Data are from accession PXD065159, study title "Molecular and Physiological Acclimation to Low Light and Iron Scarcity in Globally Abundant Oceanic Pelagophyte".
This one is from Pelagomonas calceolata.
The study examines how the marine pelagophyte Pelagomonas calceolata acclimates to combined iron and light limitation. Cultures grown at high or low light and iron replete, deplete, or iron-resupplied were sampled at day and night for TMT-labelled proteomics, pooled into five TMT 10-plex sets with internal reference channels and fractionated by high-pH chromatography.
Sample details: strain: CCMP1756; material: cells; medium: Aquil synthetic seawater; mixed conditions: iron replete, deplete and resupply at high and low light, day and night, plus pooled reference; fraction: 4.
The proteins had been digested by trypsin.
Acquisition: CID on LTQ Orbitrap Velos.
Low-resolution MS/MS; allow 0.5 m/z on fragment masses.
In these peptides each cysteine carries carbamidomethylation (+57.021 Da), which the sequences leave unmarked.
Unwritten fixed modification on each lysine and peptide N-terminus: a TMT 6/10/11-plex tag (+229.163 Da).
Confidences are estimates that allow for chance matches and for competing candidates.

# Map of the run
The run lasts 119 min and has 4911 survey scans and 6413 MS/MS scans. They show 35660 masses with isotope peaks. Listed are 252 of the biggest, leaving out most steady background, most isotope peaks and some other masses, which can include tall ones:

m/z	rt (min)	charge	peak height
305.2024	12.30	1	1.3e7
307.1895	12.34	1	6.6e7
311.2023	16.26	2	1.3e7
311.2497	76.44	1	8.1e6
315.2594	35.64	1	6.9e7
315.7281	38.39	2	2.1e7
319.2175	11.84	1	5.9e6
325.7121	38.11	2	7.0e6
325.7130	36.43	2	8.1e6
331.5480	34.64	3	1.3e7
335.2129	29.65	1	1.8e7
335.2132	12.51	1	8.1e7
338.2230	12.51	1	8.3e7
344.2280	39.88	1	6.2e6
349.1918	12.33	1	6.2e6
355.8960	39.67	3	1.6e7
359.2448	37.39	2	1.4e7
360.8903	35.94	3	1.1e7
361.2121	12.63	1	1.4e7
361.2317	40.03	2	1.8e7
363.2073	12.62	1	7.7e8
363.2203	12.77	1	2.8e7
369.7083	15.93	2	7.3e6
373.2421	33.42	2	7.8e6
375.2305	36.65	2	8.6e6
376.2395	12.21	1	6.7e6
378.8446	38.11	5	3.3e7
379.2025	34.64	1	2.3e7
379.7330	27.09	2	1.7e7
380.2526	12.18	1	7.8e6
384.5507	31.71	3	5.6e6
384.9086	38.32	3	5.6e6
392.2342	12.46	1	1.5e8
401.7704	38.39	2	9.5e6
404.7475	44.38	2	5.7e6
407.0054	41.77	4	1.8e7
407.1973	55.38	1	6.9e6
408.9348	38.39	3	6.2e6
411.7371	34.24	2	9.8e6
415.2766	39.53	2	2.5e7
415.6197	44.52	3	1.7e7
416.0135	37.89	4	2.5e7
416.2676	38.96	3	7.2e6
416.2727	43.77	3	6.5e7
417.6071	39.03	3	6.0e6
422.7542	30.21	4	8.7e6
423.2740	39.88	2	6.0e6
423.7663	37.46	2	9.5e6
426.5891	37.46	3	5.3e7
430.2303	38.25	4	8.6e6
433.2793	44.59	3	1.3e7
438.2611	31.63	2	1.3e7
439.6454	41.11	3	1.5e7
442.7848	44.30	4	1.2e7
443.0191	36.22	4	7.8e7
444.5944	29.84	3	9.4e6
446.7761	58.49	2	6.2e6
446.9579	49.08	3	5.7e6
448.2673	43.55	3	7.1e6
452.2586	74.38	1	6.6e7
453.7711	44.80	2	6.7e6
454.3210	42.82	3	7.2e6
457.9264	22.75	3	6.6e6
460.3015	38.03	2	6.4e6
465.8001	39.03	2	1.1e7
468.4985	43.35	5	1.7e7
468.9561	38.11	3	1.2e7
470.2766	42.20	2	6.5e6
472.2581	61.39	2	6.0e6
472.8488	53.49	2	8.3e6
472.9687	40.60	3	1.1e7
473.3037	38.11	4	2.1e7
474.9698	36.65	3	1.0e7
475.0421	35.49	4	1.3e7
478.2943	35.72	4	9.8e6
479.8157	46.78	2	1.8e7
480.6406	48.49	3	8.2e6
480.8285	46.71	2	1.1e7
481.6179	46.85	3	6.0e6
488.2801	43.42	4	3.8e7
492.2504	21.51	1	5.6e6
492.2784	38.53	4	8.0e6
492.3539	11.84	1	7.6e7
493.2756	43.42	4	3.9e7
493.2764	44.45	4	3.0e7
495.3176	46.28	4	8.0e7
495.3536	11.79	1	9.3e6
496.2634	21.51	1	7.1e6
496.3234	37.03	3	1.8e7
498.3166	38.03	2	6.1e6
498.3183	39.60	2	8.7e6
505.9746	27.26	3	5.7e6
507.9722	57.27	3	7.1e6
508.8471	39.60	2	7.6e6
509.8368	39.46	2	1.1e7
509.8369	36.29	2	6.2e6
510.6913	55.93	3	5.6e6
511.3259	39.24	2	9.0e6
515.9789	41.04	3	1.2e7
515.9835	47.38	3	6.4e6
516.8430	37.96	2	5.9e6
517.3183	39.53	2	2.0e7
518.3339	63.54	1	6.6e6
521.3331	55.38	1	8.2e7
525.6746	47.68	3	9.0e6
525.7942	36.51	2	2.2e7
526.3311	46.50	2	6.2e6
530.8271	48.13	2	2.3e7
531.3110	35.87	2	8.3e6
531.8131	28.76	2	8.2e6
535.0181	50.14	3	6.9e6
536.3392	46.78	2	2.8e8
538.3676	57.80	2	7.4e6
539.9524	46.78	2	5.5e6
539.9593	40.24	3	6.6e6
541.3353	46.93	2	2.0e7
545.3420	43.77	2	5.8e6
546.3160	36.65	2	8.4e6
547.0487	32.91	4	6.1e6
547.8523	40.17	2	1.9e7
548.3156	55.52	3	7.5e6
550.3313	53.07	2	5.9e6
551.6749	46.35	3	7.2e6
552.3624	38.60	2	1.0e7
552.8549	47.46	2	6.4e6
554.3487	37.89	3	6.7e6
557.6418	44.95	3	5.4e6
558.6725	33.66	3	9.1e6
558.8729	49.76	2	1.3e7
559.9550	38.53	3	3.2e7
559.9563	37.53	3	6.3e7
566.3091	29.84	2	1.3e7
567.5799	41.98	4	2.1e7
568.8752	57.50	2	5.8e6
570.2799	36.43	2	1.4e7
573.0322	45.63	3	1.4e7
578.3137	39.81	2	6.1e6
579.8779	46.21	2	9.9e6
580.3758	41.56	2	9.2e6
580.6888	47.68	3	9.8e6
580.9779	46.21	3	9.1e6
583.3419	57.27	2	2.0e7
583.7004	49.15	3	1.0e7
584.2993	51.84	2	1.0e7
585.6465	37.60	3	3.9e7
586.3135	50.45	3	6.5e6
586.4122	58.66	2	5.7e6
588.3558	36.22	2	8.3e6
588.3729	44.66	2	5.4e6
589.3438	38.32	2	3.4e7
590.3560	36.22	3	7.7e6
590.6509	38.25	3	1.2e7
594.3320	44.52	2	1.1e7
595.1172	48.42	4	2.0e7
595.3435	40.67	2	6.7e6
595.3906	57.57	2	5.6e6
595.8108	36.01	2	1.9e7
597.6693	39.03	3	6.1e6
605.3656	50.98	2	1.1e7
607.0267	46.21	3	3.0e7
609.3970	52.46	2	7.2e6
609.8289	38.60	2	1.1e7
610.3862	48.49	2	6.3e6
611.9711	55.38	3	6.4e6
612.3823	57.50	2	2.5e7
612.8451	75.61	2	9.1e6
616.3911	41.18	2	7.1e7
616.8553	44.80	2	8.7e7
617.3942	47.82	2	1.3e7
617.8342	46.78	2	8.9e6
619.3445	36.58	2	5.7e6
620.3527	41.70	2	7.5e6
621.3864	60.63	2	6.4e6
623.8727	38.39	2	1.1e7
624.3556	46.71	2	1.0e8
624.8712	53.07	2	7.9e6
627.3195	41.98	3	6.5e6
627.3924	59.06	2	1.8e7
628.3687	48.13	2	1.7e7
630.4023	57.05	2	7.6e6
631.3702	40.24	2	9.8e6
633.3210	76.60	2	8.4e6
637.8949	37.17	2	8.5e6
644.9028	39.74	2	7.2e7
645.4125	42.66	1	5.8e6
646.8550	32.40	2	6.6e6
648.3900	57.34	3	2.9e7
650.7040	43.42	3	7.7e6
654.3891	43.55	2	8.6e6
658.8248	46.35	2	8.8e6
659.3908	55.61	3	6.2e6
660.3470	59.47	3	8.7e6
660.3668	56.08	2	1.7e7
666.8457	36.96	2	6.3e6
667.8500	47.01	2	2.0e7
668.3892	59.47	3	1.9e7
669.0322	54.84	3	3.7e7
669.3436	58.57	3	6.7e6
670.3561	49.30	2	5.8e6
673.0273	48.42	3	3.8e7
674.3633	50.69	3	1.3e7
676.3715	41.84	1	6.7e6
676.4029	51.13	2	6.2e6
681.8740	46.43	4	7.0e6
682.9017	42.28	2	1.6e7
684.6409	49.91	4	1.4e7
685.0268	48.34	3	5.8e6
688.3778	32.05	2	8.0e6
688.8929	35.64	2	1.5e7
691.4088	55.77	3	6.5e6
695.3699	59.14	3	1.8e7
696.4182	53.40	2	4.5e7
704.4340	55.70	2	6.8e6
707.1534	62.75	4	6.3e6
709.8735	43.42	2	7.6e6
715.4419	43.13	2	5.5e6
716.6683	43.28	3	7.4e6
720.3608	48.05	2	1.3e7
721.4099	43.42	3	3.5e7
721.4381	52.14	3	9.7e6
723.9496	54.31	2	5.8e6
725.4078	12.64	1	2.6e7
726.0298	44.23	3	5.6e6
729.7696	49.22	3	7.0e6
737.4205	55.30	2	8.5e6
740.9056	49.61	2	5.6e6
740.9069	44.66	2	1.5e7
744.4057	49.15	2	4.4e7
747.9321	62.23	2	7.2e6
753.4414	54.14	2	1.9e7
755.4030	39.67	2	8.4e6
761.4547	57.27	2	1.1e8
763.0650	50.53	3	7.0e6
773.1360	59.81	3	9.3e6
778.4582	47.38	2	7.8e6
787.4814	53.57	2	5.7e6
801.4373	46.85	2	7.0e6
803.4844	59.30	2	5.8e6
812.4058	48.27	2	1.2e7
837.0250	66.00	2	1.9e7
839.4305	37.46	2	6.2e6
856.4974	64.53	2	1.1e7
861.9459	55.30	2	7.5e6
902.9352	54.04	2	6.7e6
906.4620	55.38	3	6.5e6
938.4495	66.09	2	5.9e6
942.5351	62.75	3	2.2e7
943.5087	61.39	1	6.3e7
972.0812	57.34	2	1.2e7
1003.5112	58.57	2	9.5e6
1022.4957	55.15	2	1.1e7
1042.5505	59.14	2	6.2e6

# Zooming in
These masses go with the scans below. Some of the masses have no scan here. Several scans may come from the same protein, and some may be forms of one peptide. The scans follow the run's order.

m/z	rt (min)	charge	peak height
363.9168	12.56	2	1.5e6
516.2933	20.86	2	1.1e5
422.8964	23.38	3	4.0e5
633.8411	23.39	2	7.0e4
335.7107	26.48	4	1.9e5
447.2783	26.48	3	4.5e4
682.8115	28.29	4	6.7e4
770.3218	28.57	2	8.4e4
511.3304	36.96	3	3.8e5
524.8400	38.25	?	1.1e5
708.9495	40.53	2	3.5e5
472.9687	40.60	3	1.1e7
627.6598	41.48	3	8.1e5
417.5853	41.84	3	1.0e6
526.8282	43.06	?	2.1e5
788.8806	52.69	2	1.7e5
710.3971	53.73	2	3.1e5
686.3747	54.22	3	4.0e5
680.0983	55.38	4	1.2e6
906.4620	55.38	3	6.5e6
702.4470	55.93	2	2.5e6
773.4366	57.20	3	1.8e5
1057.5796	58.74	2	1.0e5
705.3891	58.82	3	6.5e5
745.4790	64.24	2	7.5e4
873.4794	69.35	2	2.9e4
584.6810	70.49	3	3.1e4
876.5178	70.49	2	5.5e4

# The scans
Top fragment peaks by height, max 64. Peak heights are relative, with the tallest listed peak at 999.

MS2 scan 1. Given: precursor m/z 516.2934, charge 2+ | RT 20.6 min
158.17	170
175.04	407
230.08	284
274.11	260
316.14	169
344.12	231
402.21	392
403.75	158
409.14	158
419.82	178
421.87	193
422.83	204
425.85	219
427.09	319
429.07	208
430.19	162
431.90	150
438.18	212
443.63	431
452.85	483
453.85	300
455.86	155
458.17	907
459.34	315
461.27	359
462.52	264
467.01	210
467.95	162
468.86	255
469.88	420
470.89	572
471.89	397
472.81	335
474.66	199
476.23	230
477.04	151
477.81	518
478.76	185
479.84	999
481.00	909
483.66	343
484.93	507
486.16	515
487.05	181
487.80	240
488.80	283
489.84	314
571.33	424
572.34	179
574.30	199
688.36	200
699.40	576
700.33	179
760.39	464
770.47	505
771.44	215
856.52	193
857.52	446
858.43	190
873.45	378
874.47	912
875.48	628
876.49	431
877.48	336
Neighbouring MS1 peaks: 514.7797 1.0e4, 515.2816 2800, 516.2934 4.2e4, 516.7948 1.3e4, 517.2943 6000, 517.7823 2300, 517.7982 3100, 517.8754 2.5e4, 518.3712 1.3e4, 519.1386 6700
Fragment matches:
  175.04 y1
  461.27 y4
  574.30 y5
  688.36 y6
  344.12 b1
  458.17 b2
  571.33 b3
  699.40 b4
  770.47 b5
  857.52 b6
  316.14 a1 or y3-17
  459.34 b2+i
  572.34 b3+i
  700.33 b4+i
  771.44 b5+i
  858.43 b6+i
Potential peptides:
* NNLQASR [90%]

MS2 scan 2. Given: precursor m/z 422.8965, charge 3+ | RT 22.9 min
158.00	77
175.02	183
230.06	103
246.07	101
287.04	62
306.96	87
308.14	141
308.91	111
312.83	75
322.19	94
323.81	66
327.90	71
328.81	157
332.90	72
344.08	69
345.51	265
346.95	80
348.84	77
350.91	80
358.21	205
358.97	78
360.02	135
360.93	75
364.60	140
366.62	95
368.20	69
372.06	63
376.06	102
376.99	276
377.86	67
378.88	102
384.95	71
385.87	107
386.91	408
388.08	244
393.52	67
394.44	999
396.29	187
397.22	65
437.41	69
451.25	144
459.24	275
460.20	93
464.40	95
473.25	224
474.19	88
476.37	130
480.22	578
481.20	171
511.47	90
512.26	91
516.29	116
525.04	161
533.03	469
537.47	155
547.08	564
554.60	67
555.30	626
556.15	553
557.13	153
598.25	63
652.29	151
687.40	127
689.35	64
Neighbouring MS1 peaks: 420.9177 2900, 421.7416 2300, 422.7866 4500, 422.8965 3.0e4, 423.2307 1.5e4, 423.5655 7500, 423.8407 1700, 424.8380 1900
Fragment matches:
  175.02 y1
  322.19 y2
  480.22 y4
  652.29 y6
  287.04 b1
  459.24 b3
  308.14 b4^2
  394.44 b6^2
  473.25 b8^2
  547.08 b9^2
  598.25 b4-17
  464.40 b8-18^2
  460.20 b3+i
  481.20 y4+i
Potential peptides:
* GTARGDGTFR [85%]
* none of these [15%]

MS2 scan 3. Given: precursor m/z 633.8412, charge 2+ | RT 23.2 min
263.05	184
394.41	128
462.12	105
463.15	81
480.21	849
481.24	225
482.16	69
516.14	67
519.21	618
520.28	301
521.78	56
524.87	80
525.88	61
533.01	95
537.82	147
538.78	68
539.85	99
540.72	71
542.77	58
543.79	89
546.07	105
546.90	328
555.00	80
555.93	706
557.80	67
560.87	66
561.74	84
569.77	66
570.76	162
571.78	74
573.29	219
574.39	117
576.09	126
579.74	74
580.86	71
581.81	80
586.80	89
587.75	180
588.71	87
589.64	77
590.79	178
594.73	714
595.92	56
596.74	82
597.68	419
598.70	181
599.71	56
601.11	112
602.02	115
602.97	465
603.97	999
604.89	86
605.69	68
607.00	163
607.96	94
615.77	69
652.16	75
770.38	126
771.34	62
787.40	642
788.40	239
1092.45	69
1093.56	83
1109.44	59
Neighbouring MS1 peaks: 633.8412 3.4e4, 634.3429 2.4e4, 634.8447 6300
Fragment matches:
  480.21 y4
  652.16 y6
  787.40 b6
  394.41 b6^2
  1092.45 b9
  546.90 b9^2
  770.38 b6-17
  481.24 y4+i
  771.34 b6-17+i
  788.40 b6+i
Potential peptides:
* GTARGDGTFR [35%]
* none of these [65%]

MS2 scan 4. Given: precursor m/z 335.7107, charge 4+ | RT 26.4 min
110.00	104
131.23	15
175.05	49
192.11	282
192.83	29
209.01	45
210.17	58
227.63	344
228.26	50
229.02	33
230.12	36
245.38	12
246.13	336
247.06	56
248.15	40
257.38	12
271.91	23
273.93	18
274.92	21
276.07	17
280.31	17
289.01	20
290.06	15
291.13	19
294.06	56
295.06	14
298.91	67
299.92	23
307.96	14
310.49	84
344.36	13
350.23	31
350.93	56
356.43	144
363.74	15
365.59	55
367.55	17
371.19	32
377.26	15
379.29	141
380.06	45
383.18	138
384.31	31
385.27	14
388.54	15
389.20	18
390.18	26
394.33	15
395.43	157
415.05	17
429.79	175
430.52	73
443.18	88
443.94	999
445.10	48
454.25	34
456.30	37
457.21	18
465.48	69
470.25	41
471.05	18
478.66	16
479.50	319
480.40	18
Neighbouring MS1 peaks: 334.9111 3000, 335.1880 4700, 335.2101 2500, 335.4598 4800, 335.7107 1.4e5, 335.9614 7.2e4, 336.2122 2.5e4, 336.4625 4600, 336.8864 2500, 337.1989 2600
Fragment matches:
  175.05 y1
  246.13 y2
  383.18 y3
  192.11 y3^2
  454.25 y4
  227.63 y4^2
  379.29 b3^2
  443.94 b4^2
  479.50 b5^2
  110.00 imm(H)
  384.31 y3+i
Potential peptides:
* KLGEAHAR [99%]

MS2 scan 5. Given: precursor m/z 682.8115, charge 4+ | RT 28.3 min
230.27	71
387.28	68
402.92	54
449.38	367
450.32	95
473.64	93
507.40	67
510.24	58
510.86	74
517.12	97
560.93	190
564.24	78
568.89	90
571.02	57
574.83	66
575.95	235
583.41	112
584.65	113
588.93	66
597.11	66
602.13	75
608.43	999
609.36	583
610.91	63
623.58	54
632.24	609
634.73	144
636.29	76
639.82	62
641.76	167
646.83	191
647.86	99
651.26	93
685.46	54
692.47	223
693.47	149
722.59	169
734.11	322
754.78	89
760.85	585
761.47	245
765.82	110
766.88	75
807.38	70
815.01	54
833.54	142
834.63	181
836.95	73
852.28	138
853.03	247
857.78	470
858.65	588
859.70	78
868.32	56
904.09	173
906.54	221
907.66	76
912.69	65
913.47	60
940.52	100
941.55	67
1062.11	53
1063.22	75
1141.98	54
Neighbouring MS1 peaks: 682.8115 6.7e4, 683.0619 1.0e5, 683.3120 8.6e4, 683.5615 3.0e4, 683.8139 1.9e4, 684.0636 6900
Fragment matches:
  449.38 y3
  564.24 y4
  692.47 y5
  807.38 y6
  906.54 y7
  734.11 y11^2
  402.92 b3^2
  632.24 b7^2
  608.43 b11^3
  641.76 b12^3
  722.59 b14^3
  760.85 b15^3
  852.28 b17^3
  646.83 y10-18^2
  765.82 b9-18^2
  450.32 y3+i
  907.66 y7+i
Potential peptides:
* GKCTNQDRECDVDQDCNR [99%]

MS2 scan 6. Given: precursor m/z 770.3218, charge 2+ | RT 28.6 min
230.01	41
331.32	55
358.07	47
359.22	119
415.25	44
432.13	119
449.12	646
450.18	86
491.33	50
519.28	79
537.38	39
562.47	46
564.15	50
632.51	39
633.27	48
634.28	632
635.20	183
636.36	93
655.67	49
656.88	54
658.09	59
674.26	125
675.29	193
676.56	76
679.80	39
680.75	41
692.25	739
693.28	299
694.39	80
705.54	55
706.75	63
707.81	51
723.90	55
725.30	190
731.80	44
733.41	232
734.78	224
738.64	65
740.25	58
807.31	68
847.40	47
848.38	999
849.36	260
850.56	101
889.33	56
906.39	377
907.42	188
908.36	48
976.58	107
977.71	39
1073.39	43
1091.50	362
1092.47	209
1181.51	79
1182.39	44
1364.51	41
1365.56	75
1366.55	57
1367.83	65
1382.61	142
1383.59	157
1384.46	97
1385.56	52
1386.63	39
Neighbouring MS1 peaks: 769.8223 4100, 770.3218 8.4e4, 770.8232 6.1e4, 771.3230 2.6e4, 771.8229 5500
Relative to scan 5, the neutral mass is about 1188.59 Da lighter. Shared peaks include scan 5's y3, y4, y5, y6 and y7.
Fragment matches:
  449.12 y3
  564.15 y4
  692.25 y5
  807.31 y6
  906.39 y7
  1181.51 y9
  359.22 b1
  519.28 b2
  634.28 b3
  733.41 b4
  848.38 b5
  976.58 b6
  1091.50 b7
  1365.56 b9
  432.13 y3-17
  674.26 y5-18
  675.29 y5-17
  889.33 y7-17
  1073.39 b7-18
  331.32 a1
  491.33 a2
  450.18 y3+i
  635.20 b3+i
  693.28 y5+i
  849.36 b5+i
  907.42 y7+i
  977.71 b6+i
  1092.47 b7+i
  1182.39 y9+i
  1366.55 b9+i
Potential peptides:
* ECDVDQDCNR [99%]

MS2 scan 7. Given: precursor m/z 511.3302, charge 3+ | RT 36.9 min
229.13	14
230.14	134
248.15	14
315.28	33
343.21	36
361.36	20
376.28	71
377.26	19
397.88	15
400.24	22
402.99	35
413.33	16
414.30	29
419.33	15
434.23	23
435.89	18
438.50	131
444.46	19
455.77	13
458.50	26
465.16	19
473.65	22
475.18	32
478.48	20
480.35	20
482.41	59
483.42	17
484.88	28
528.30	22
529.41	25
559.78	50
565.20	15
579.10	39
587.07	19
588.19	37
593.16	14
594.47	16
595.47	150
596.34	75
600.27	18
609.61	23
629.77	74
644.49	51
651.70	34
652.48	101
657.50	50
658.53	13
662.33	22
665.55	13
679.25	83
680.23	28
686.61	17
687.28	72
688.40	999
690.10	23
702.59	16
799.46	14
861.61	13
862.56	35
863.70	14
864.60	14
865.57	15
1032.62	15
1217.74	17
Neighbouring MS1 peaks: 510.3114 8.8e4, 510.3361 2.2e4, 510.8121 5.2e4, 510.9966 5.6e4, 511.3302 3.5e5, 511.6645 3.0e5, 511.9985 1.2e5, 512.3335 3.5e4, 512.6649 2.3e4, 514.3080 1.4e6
Fragment matches:
  376.28 y1
  402.99 y3^2
  438.50 y4^2
  559.78 y6^2
  595.47 y7^2
  343.21 b1
  414.30 b2
  528.30 b3
  657.50 b4
  400.24 b6^2
  579.10 b7^2
  315.28 a1
  377.26 y1+i
  658.53 b4+i
Potential peptides:
* IANEAAKK [95%]

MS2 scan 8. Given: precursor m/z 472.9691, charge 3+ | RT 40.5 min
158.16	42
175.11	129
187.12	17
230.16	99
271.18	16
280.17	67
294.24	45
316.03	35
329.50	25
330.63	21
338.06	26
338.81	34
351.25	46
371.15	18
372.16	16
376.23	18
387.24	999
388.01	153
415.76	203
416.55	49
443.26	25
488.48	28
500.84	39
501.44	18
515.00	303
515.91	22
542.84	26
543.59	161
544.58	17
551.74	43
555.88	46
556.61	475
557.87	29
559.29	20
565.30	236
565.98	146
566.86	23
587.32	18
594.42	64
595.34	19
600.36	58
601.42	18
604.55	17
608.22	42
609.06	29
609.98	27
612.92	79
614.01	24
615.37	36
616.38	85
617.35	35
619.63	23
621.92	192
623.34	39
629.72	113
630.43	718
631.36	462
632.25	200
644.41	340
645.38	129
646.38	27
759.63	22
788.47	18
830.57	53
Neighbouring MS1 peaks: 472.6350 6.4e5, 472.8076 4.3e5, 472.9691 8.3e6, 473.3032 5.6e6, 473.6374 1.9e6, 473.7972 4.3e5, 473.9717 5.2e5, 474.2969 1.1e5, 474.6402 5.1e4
Fragment matches:
  175.11 y1
  488.48 y4
  644.41 y6
  759.63 y7
  387.24 b3^2
  515.00 b6^2
  565.30 b7^2
  621.92 b8^2
  158.16 y1-17
  556.61 b7-18^2
  630.43 a2
  415.76 y8^2 or b4^2
  645.38 y6+i
Potential peptides:
* KADGVVTLR [99%]

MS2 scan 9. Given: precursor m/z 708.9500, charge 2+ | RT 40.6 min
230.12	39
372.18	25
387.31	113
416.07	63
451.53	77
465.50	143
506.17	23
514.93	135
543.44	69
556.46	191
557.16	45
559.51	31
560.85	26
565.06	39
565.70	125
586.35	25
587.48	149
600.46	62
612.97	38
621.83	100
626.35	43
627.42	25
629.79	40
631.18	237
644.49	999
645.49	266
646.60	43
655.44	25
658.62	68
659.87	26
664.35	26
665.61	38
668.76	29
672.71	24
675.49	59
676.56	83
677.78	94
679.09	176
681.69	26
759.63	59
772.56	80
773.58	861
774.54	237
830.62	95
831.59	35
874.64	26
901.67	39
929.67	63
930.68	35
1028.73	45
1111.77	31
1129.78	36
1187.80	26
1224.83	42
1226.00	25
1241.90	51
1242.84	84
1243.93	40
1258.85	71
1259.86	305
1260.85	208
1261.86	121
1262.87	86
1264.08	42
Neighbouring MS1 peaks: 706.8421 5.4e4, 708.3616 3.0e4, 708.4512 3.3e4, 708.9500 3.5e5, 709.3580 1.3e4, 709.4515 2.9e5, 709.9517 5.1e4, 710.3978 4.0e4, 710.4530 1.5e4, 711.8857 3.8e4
The same neutral mass as scan 8, in a different charge state and at about the same time. The peaks in common include scan 8's b6^2, b7^2, y6 and y7.
Fragment matches:
  644.49 y6
  759.63 y7
  658.62 b2
  773.58 b3
  929.67 b5
  465.50 b5^2
  1028.73 b6
  514.93 b6^2
  1129.78 b7
  565.70 b7^2
  1242.84 b8
  1111.77 b7-18
  1224.83 b8-18
  559.51 a1
  901.67 a5
  587.48 y5 or b1
  830.62 b4 or y8
  645.49 y6+i
  774.54 b3+i
  930.68 b5+i
  1226.00 b8-18+i
  1243.93 b8+i
Potential peptides:
* KADGVVTLR [99%]

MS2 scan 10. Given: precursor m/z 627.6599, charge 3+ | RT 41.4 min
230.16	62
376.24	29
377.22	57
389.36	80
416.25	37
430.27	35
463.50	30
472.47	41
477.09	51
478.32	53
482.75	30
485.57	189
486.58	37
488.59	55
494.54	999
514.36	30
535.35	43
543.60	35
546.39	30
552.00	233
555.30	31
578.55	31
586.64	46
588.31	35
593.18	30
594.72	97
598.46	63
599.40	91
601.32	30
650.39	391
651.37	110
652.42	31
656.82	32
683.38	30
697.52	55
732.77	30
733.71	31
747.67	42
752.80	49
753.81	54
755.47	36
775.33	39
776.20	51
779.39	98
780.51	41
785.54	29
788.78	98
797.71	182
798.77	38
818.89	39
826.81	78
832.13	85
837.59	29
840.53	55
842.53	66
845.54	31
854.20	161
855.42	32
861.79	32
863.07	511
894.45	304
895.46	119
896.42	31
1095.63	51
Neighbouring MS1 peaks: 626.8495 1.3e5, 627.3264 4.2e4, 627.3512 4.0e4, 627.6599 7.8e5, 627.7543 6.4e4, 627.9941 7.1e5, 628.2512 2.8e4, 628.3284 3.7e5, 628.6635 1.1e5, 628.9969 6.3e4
Fragment matches:
  389.36 y3
  430.27 y7^2
  494.54 y8^2
  552.00 y9^2
  377.22 b1
  478.32 b2
  535.35 b3
  650.39 b4
  779.39 b5
  894.45 b6
  555.30 b8^2
  697.52 b10^2
  797.71 b12^2
  854.20 b13^2
  598.46 y5-18
  599.40 y5-17
  755.47 y6-17
  842.53 y7-17
  485.57 y8-18^2
  788.78 b12-18^2 or b12-17^2
  651.37 b4+i
  780.51 b5+i
  895.46 b6+i
Potential peptides:
* FTGDEDQSRQVTIR [99%]

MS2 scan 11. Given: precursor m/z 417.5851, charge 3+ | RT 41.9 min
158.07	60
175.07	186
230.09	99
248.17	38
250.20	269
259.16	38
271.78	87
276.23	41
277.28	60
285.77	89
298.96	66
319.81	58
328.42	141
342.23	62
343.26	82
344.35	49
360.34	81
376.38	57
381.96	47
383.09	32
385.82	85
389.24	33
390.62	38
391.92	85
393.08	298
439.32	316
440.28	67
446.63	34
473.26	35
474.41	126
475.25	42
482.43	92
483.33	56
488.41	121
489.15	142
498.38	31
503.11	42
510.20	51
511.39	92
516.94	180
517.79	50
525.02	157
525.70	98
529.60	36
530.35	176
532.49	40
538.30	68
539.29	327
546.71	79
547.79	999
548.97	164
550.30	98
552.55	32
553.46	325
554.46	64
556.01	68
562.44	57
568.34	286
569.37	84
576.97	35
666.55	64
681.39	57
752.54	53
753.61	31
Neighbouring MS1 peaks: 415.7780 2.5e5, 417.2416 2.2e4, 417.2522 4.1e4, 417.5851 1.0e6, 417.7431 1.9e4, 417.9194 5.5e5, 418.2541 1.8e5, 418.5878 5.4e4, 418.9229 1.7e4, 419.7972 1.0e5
Fragment matches:
  175.07 y1
  276.23 y2
  439.32 y3
  568.34 y4
  681.39 y5
  752.54 y6
  343.26 b1
  250.20 b2^2
  285.77 b3^2
  488.41 b6^2
  539.29 b7^2
  482.43 b2-17
  553.46 b3-17
  440.28 y3+i
  554.46 b3-17+i
  569.37 y4+i
  753.61 y6+i
Potential peptides:
* LRAIEYTR [99%]

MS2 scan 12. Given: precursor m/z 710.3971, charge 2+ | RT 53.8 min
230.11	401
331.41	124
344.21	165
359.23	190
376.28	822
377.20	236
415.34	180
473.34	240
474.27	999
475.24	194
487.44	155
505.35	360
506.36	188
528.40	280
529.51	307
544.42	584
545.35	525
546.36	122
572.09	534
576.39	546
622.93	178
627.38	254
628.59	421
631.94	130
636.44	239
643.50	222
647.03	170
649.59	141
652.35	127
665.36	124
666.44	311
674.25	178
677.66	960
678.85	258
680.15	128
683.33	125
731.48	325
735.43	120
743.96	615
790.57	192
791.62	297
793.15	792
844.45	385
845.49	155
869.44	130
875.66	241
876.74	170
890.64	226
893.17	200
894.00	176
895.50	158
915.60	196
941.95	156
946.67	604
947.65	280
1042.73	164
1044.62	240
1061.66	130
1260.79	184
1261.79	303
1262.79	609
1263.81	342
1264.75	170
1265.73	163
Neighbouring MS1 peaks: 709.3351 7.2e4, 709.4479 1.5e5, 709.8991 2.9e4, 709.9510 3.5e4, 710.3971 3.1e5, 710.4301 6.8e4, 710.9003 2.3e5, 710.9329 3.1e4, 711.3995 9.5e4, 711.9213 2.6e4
Fragment matches:
  376.28 y1
  505.35 y2
  576.39 y3
  875.66 y5
  946.67 y6
  1061.66 y7
  359.23 b1
  474.27 b2
  731.48 b4
  844.45 b5
  915.60 b6
  1044.62 b7 or y7-17
  377.20 y1+i
  475.24 b2+i
  845.49 b5+i
  876.74 y5+i
  947.65 y6+i
Potential peptides:
* EDAWLAEK [99%]

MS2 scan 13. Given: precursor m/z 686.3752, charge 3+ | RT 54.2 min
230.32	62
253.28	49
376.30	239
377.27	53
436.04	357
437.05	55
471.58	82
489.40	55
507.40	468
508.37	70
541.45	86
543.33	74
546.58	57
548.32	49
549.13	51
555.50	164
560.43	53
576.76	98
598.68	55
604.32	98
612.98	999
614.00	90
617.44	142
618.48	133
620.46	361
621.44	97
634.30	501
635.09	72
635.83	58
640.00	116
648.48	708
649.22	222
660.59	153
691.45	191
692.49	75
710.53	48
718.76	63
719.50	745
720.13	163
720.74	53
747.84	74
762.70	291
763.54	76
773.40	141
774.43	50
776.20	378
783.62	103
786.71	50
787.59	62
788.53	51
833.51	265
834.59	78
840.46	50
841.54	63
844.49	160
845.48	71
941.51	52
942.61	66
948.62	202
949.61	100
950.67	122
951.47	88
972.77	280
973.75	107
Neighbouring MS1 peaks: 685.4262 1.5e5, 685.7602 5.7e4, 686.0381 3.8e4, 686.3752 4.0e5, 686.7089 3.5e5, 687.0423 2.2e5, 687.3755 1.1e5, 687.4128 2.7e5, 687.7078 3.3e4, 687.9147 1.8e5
Fragment matches:
  376.30 y1
  507.40 y2
  620.46 y3
  691.45 y4
  833.51 y6
  948.62 y7
  543.33 y8^2
  576.76 y14^3
  773.40 b5
  844.49 b6
  555.50 b8^2
  612.98 b9^2
  648.48 b10^2
  719.50 b12^2
  776.20 b13^2
  841.54 b14^2
  489.40 y2-18
  377.27 y1+i
  508.37 y2+i
  621.44 y3+i
  692.49 y4+i
  774.43 b5+i
  834.59 y6+i
  845.48 b6+i
  949.61 y7+i
Potential peptides:
* TEAEIAQHDAAALMK [99%]

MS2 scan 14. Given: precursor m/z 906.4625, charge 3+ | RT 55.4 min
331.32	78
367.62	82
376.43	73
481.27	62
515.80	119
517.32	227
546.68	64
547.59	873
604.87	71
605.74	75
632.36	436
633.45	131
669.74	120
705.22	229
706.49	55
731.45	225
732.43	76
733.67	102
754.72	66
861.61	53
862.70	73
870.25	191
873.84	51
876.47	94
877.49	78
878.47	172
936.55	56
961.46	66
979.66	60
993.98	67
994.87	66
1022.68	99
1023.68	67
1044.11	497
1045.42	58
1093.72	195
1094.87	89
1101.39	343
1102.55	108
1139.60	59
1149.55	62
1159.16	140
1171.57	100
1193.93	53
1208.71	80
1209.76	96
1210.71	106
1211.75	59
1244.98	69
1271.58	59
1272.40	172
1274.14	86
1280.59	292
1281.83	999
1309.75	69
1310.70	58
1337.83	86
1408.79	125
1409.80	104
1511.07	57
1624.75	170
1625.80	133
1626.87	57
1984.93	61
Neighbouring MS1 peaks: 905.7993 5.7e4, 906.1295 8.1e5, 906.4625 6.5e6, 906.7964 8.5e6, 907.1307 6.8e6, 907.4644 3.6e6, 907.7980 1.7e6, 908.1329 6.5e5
Fragment matches:
  376.43 y1
  733.67 y2
  367.62 y2^2
  862.70 y3
  1022.68 y4
  1093.72 y5
  547.59 y5^2
  1208.71 y6
  604.87 y6^2
  1337.83 y7
  669.74 y7^2
  1408.79 y8
  705.22 y8^2
  754.72 y9^2
  870.25 y11^2
  993.98 y13^2
  1101.39 y15^2
  331.32 b1
  517.32 b3
  632.36 b4
  731.45 b5
  878.47 b6
  979.66 b7
  1139.60 b8
  1210.71 b9
  605.74 b9^2
  1309.75 b10
  1624.75 b13
  1984.93 b16
  1171.57 b17^2
  1149.55 y16-18^2
  961.46 b7-18
  633.45 b4+i
  732.43 b5+i
  1023.68 y4+i
  1094.87 y5+i
  1211.75 b9+i
  1310.70 b10+i
  1409.80 y8+i
  1625.80 b13+i
Potential peptides:
* TADDVFTCAVAEDACEKK [99%]

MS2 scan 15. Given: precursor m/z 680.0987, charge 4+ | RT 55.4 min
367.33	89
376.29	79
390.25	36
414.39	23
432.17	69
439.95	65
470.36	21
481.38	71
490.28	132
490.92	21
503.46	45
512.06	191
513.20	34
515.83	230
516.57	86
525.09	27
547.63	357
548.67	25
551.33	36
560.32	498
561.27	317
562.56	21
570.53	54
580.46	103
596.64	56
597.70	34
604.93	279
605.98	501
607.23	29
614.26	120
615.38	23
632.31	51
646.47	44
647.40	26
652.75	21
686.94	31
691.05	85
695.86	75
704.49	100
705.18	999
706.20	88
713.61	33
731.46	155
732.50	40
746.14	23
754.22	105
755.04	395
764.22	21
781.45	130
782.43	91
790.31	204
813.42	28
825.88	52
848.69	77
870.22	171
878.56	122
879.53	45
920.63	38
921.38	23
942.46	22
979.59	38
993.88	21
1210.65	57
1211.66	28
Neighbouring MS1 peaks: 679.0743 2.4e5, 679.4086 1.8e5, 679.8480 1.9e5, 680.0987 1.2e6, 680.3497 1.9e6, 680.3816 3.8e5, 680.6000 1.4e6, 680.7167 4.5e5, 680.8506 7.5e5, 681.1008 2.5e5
Same neutral mass as scan 14, in a different charge state and at about the same time. Recurring here: that scan's b9, b9^2, y1, y2^2, y5^2, y6^2, y8^2 and y11^2.
Fragment matches:
  376.29 y1
  367.33 y2^2
  512.06 y4^2
  547.63 y5^2
  604.93 y6^2
  705.18 y8^2
  790.31 y10^2
  870.22 y11^2
  580.46 y11^3
  920.63 y12^2
  632.31 b4
  731.46 b5
  878.56 b6
  979.59 b7
  490.28 b7^2
  1210.65 b9
  605.98 b9^2
  691.05 b11^2
  848.69 b14^2
  614.26 y12^3 or b4-18
  732.50 b5+i
  879.53 b6+i
  1211.66 b9+i
Potential peptides:
* TADDVFTCAVAEDACEKK [99%]

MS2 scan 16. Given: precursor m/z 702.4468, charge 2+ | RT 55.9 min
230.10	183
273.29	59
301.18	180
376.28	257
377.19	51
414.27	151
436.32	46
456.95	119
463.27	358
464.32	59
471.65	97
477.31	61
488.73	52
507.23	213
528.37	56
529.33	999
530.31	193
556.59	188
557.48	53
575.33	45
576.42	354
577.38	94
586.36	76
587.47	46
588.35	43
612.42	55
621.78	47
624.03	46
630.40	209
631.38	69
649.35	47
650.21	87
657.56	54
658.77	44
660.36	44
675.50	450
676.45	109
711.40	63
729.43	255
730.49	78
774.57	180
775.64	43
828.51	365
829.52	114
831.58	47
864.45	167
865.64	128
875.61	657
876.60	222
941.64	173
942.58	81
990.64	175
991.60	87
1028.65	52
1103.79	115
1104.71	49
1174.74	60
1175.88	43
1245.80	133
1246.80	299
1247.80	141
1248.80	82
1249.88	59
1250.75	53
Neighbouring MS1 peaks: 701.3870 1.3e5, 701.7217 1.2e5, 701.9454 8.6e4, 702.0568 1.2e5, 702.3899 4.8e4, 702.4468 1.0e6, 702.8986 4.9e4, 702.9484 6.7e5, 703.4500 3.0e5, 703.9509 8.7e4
Fragment matches:
  376.28 y1
  463.27 y2
  576.42 y3
  675.50 y4
  774.57 y5
  875.61 y6
  990.64 y7
  1103.79 y8
  301.18 b1
  414.27 b2
  529.33 b3
  630.40 b4
  729.43 b5
  828.51 b6
  941.64 b7
  1028.65 b8
  657.56 y4-18
  612.42 b4-18
  711.40 b5-18
  273.29 a1
  377.19 y1+i
  464.32 y2+i
  530.31 b3+i
  577.38 y3+i
  631.38 b4+i
  676.45 y4+i
  730.49 b5+i
  775.64 y5+i
  829.52 b6+i
  876.60 y6+i
  942.58 b7+i
  991.60 y7+i
  1104.71 y8+i
Potential peptides:
* ALDTVVLSK [99%]

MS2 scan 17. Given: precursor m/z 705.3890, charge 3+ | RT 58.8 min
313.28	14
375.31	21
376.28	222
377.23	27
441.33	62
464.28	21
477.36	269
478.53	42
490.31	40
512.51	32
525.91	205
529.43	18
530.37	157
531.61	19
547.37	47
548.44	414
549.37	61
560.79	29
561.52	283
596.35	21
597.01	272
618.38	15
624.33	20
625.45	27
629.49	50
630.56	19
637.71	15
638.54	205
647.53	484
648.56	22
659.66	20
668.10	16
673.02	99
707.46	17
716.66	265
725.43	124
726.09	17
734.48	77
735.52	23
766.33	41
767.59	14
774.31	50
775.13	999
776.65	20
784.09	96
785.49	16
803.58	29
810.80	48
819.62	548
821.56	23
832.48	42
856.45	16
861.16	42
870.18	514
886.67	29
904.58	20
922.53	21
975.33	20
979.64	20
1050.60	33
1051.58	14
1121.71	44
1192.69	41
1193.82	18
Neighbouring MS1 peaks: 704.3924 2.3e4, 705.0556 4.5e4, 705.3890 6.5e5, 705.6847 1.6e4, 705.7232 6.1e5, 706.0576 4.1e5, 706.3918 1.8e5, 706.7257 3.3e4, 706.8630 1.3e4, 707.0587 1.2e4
Fragment matches:
  376.28 y1
  477.36 y2
  548.44 y3
  647.53 y4
  821.56 y6
  922.53 y7
  464.28 b2
  832.48 b6
  979.64 b7
  1050.60 b8
  525.91 b8^2
  1121.71 b9
  1192.69 b10
  597.01 b10^2
  784.09 b14^2
  819.62 b15^2
  870.18 b16^2
  530.37 y3-18
  629.49 y4-18
  716.66 y5-18
  803.58 y6-18
  638.54 b11-18^2
  725.43 b13-18^2
  775.13 b14-18^2
  861.16 b16-18^2
  561.52 b9^2 or b3
  377.23 y1+i
  478.53 y2+i
  549.37 y3+i
  630.56 y4-18+i
  648.56 y4+i
  1051.58 b8+i
  1193.82 b10+i
Potential peptides:
* AYPGVDFAAATSSVATK [99%]

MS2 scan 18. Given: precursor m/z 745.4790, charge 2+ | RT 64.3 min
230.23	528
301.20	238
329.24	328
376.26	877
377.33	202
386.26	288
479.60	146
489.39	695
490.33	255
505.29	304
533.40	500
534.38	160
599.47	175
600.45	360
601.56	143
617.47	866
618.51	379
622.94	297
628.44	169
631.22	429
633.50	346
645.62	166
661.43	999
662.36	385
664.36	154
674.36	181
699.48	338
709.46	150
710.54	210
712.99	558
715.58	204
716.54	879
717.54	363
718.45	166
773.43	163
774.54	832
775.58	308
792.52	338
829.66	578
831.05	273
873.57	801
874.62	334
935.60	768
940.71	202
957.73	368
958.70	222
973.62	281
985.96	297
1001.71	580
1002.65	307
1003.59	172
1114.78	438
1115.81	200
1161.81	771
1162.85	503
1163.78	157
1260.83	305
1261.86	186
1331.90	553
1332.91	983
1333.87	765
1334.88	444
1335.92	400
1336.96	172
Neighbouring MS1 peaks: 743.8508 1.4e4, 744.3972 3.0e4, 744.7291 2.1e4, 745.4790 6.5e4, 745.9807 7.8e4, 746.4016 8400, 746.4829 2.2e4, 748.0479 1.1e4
Fragment matches:
  376.26 y1
  489.39 y2
  617.47 y3
  716.54 y4
  829.66 y5
  957.73 y6
  479.60 y6^2
  1161.81 y8
  329.24 b1
  386.26 b2
  533.40 b3
  661.43 b4
  774.54 b5
  873.57 b6
  1001.71 b7
  1114.78 b8
  599.47 y3-18
  940.71 y6-17
  301.20 a1
  505.29 a3
  377.33 y1+i
  490.33 y2+i
  534.38 b3+i
  618.51 y3+i
  662.36 b4+i
  717.54 y4+i
  775.58 b5+i
  874.62 b6+i
  958.70 y6+i
  1002.65 b7+i
  1115.81 b8+i
  1162.85 y8+i
Potential peptides:
* VGFQLVQLK [99%]

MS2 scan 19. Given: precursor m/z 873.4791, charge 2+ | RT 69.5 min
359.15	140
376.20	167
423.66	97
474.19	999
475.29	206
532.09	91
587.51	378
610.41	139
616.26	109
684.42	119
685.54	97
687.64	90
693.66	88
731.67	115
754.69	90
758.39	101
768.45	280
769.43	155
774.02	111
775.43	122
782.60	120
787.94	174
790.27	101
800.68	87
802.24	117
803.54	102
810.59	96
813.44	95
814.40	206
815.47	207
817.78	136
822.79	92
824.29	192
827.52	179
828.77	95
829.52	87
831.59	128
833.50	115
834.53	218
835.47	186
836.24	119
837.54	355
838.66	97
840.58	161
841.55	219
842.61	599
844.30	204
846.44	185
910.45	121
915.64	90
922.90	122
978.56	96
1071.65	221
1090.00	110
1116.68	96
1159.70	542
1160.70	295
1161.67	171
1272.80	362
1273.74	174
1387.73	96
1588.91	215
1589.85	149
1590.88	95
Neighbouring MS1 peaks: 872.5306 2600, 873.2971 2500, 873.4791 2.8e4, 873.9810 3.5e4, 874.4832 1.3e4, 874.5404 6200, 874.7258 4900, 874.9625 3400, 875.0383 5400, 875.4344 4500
Fragment matches:
  376.20 y1
  610.41 y3
  768.45 y5
  915.64 y6
  532.09 y7^2
  1159.70 y8
  1272.80 y9
  1387.73 y10
  359.15 b1
  474.19 b2
  587.51 b3
  684.42 b4
  831.59 b5
  978.56 b6
  813.44 b5-18
  475.29 b2+i
  769.43 y5+i
  1160.70 y8+i
  1273.74 y9+i
Potential peptides:
* EDLPFFGTSFK [99%]

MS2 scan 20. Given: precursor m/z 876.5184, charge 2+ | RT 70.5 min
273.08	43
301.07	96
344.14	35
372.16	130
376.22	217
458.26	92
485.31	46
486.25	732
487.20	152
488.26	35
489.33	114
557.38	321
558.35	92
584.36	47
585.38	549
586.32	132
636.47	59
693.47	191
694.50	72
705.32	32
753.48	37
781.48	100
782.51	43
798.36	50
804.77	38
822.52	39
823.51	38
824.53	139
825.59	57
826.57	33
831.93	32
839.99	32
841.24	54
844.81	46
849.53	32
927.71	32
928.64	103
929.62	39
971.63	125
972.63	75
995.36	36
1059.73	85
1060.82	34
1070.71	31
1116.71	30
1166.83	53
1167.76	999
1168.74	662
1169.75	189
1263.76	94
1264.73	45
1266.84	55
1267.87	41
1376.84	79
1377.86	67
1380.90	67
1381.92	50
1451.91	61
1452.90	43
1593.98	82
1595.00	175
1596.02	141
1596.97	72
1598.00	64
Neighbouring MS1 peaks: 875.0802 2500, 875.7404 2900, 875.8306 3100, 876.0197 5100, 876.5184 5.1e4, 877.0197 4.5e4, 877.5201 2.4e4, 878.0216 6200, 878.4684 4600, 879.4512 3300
Fragment matches:
  376.22 y1
  489.33 y2
  636.47 y3
  693.47 y4
  824.53 y5
  971.63 y6
  1070.71 y7
  1167.76 y8
  584.36 y8^2
  1266.84 y9
  1380.90 y10
  1451.91 y11
  301.07 b1
  372.16 b2
  486.25 b3
  585.38 b4
  781.48 b6
  928.64 b7
  1059.73 b8
  1116.71 b9
  1263.76 b10
  1376.84 b11
  344.14 a2
  458.26 a3
  557.38 a4
  753.48 a6
  487.20 b3+i
  586.32 b4+i
  694.50 y4+i
  782.51 b6+i
  825.59 y5+i
  929.62 b7+i
  972.63 y6+i
  1060.82 b8+i
  1168.74 y8+i
  1264.73 b10+i
  1267.87 y9+i
  1377.86 b11+i
  1381.92 y10+i
  1452.90 y11+i
Potential peptides:
* AANVPVFMGFIK [99%]

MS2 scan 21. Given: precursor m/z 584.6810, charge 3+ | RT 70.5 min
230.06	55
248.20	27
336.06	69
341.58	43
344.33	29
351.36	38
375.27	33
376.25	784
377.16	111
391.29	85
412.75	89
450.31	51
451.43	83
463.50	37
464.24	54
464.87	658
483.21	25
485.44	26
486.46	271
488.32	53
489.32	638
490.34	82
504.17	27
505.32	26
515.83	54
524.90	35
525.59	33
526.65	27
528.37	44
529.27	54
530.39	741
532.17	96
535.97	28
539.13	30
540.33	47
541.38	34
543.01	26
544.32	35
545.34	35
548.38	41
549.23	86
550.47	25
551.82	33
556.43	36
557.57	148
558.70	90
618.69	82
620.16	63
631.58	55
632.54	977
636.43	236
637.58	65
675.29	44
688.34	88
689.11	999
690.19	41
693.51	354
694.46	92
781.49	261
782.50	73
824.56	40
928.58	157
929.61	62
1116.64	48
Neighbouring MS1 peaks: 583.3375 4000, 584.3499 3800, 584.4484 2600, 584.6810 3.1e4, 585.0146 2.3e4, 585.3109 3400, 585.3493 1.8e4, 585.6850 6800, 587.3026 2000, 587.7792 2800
The same neutral mass as scan 20, at another charge and at about the same time. The peaks in common include that scan's b6, b7, b9, y1, y2, y3, y4 and y5.
Fragment matches:
  376.25 y1
  489.32 y2
  636.43 y3
  693.51 y4
  824.56 y5
  412.75 y5^2
  486.46 y6^2
  535.97 y7^2
  781.49 b6
  391.29 b6^2
  928.58 b7
  464.87 b7^2
  530.39 b8^2
  1116.64 b9
  632.54 b10^2
  689.11 b11^2
  344.33 a2
  377.16 y1+i
  490.34 y2+i
  637.58 y3+i
  694.46 y4+i
  782.50 b6+i
  929.61 b7+i
Potential peptides:
* AANVPVFMGFIK [99%]

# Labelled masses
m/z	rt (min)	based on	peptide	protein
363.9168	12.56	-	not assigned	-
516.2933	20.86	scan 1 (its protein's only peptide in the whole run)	NNLQASR	SKI-interacting protein SKIP SNW domain-containing protein (A0A7S3ZXS4) (rests on one peptide)
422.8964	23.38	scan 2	GTARGDGTFR	Uncharacterized protein (A0A8J2SX54)
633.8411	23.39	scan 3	GTARGDGTFR (only a guess)	Uncharacterized protein (A0A8J2SX54), if the peptide is right
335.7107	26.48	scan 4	KLGEAHAR	RIIa domain-containing protein (A0A8J2SF79)
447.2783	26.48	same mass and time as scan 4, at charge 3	KLGEAHAR	RIIa domain-containing protein (A0A8J2SF79)
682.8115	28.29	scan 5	GKCTNQDRECDVDQDCNR	Uncharacterized protein (A0A8J2SX54)
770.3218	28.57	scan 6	ECDVDQDCNR	Uncharacterized protein (A0A8J2SX54)
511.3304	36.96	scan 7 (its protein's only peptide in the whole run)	IANEAAKK	Uncharacterized protein (A0A7S4E642) (rests on one peptide)
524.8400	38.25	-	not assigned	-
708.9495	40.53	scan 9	KADGVVTLR	Uncharacterized protein (A0A8J2SX54)
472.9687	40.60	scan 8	KADGVVTLR	Uncharacterized protein (A0A8J2SX54)
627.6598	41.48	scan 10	FTGDEDQSRQVTIR	Uncharacterized protein (A0A8J2SX54)
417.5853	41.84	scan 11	LRAIEYTR	Uncharacterized protein (A0A8J2SX54)
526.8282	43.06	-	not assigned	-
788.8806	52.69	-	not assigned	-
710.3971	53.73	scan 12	EDAWLAEK	C2 domain-containing protein (A0A8J2SH51)
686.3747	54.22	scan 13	TEAEIAQHDAAALMK	C2 domain-containing protein (A0A8J2SH51)
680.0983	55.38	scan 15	TADDVFTCAVAEDACEKK	Uncharacterized protein (A0A8J2SX54)
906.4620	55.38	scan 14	TADDVFTCAVAEDACEKK	Uncharacterized protein (A0A8J2SX54)
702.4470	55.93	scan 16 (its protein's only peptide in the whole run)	ALDTVVLSK	Proteasome subunit beta (A0A7S3ZJK1) (rests on one peptide)
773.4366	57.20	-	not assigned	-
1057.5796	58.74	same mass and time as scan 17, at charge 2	AYPGVDFAAATSSVATK	Uncharacterized protein (A0A8J2SX54)
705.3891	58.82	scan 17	AYPGVDFAAATSSVATK	Uncharacterized protein (A0A8J2SX54)
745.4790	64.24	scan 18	VGFQLVQLK	Uncharacterized protein (A0A8J2SYB8)
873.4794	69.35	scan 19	EDLPFFGTSFK	Uncharacterized protein (A0A8J2SYB8)
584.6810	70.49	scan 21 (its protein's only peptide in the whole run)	AANVPVFMGFIK	Gfo/Idh/MocA-like oxidoreductase N-terminal domain-containing protein (A0A7S4E429) (rests on one peptide)
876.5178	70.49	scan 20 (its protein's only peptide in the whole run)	AANVPVFMGFIK	Gfo/Idh/MocA-like oxidoreductase N-terminal domain-containing protein (A0A7S4E429) (rests on one peptide)

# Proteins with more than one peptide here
- Scans 2, 5, 6, 8, 9, 10, 11, 14, 15 and 17: 8 peptides of Uncharacterized protein (PECAL_5P24030, A0A8J2SX54). These scans cover residues 77-94, 579-596, 968-984, 1152-1165, 1531-1540, 2029-2036 and 2378-2386 of its 2474 residues. Scan 3 may belong here too.
- Scans 12 and 13: 2 peptides of C2 domain-containing protein (PECAL_3P06660, A0A8J2SH51). These scans cover residues 429-436 and 655-669 of its 886 residues.
- Scans 18 and 19: 2 peptides of Uncharacterized protein (PECAL_4P26480, A0A8J2SYB8). These scans cover residues 3292-3302 and 4389-4397 of its 4635 residues.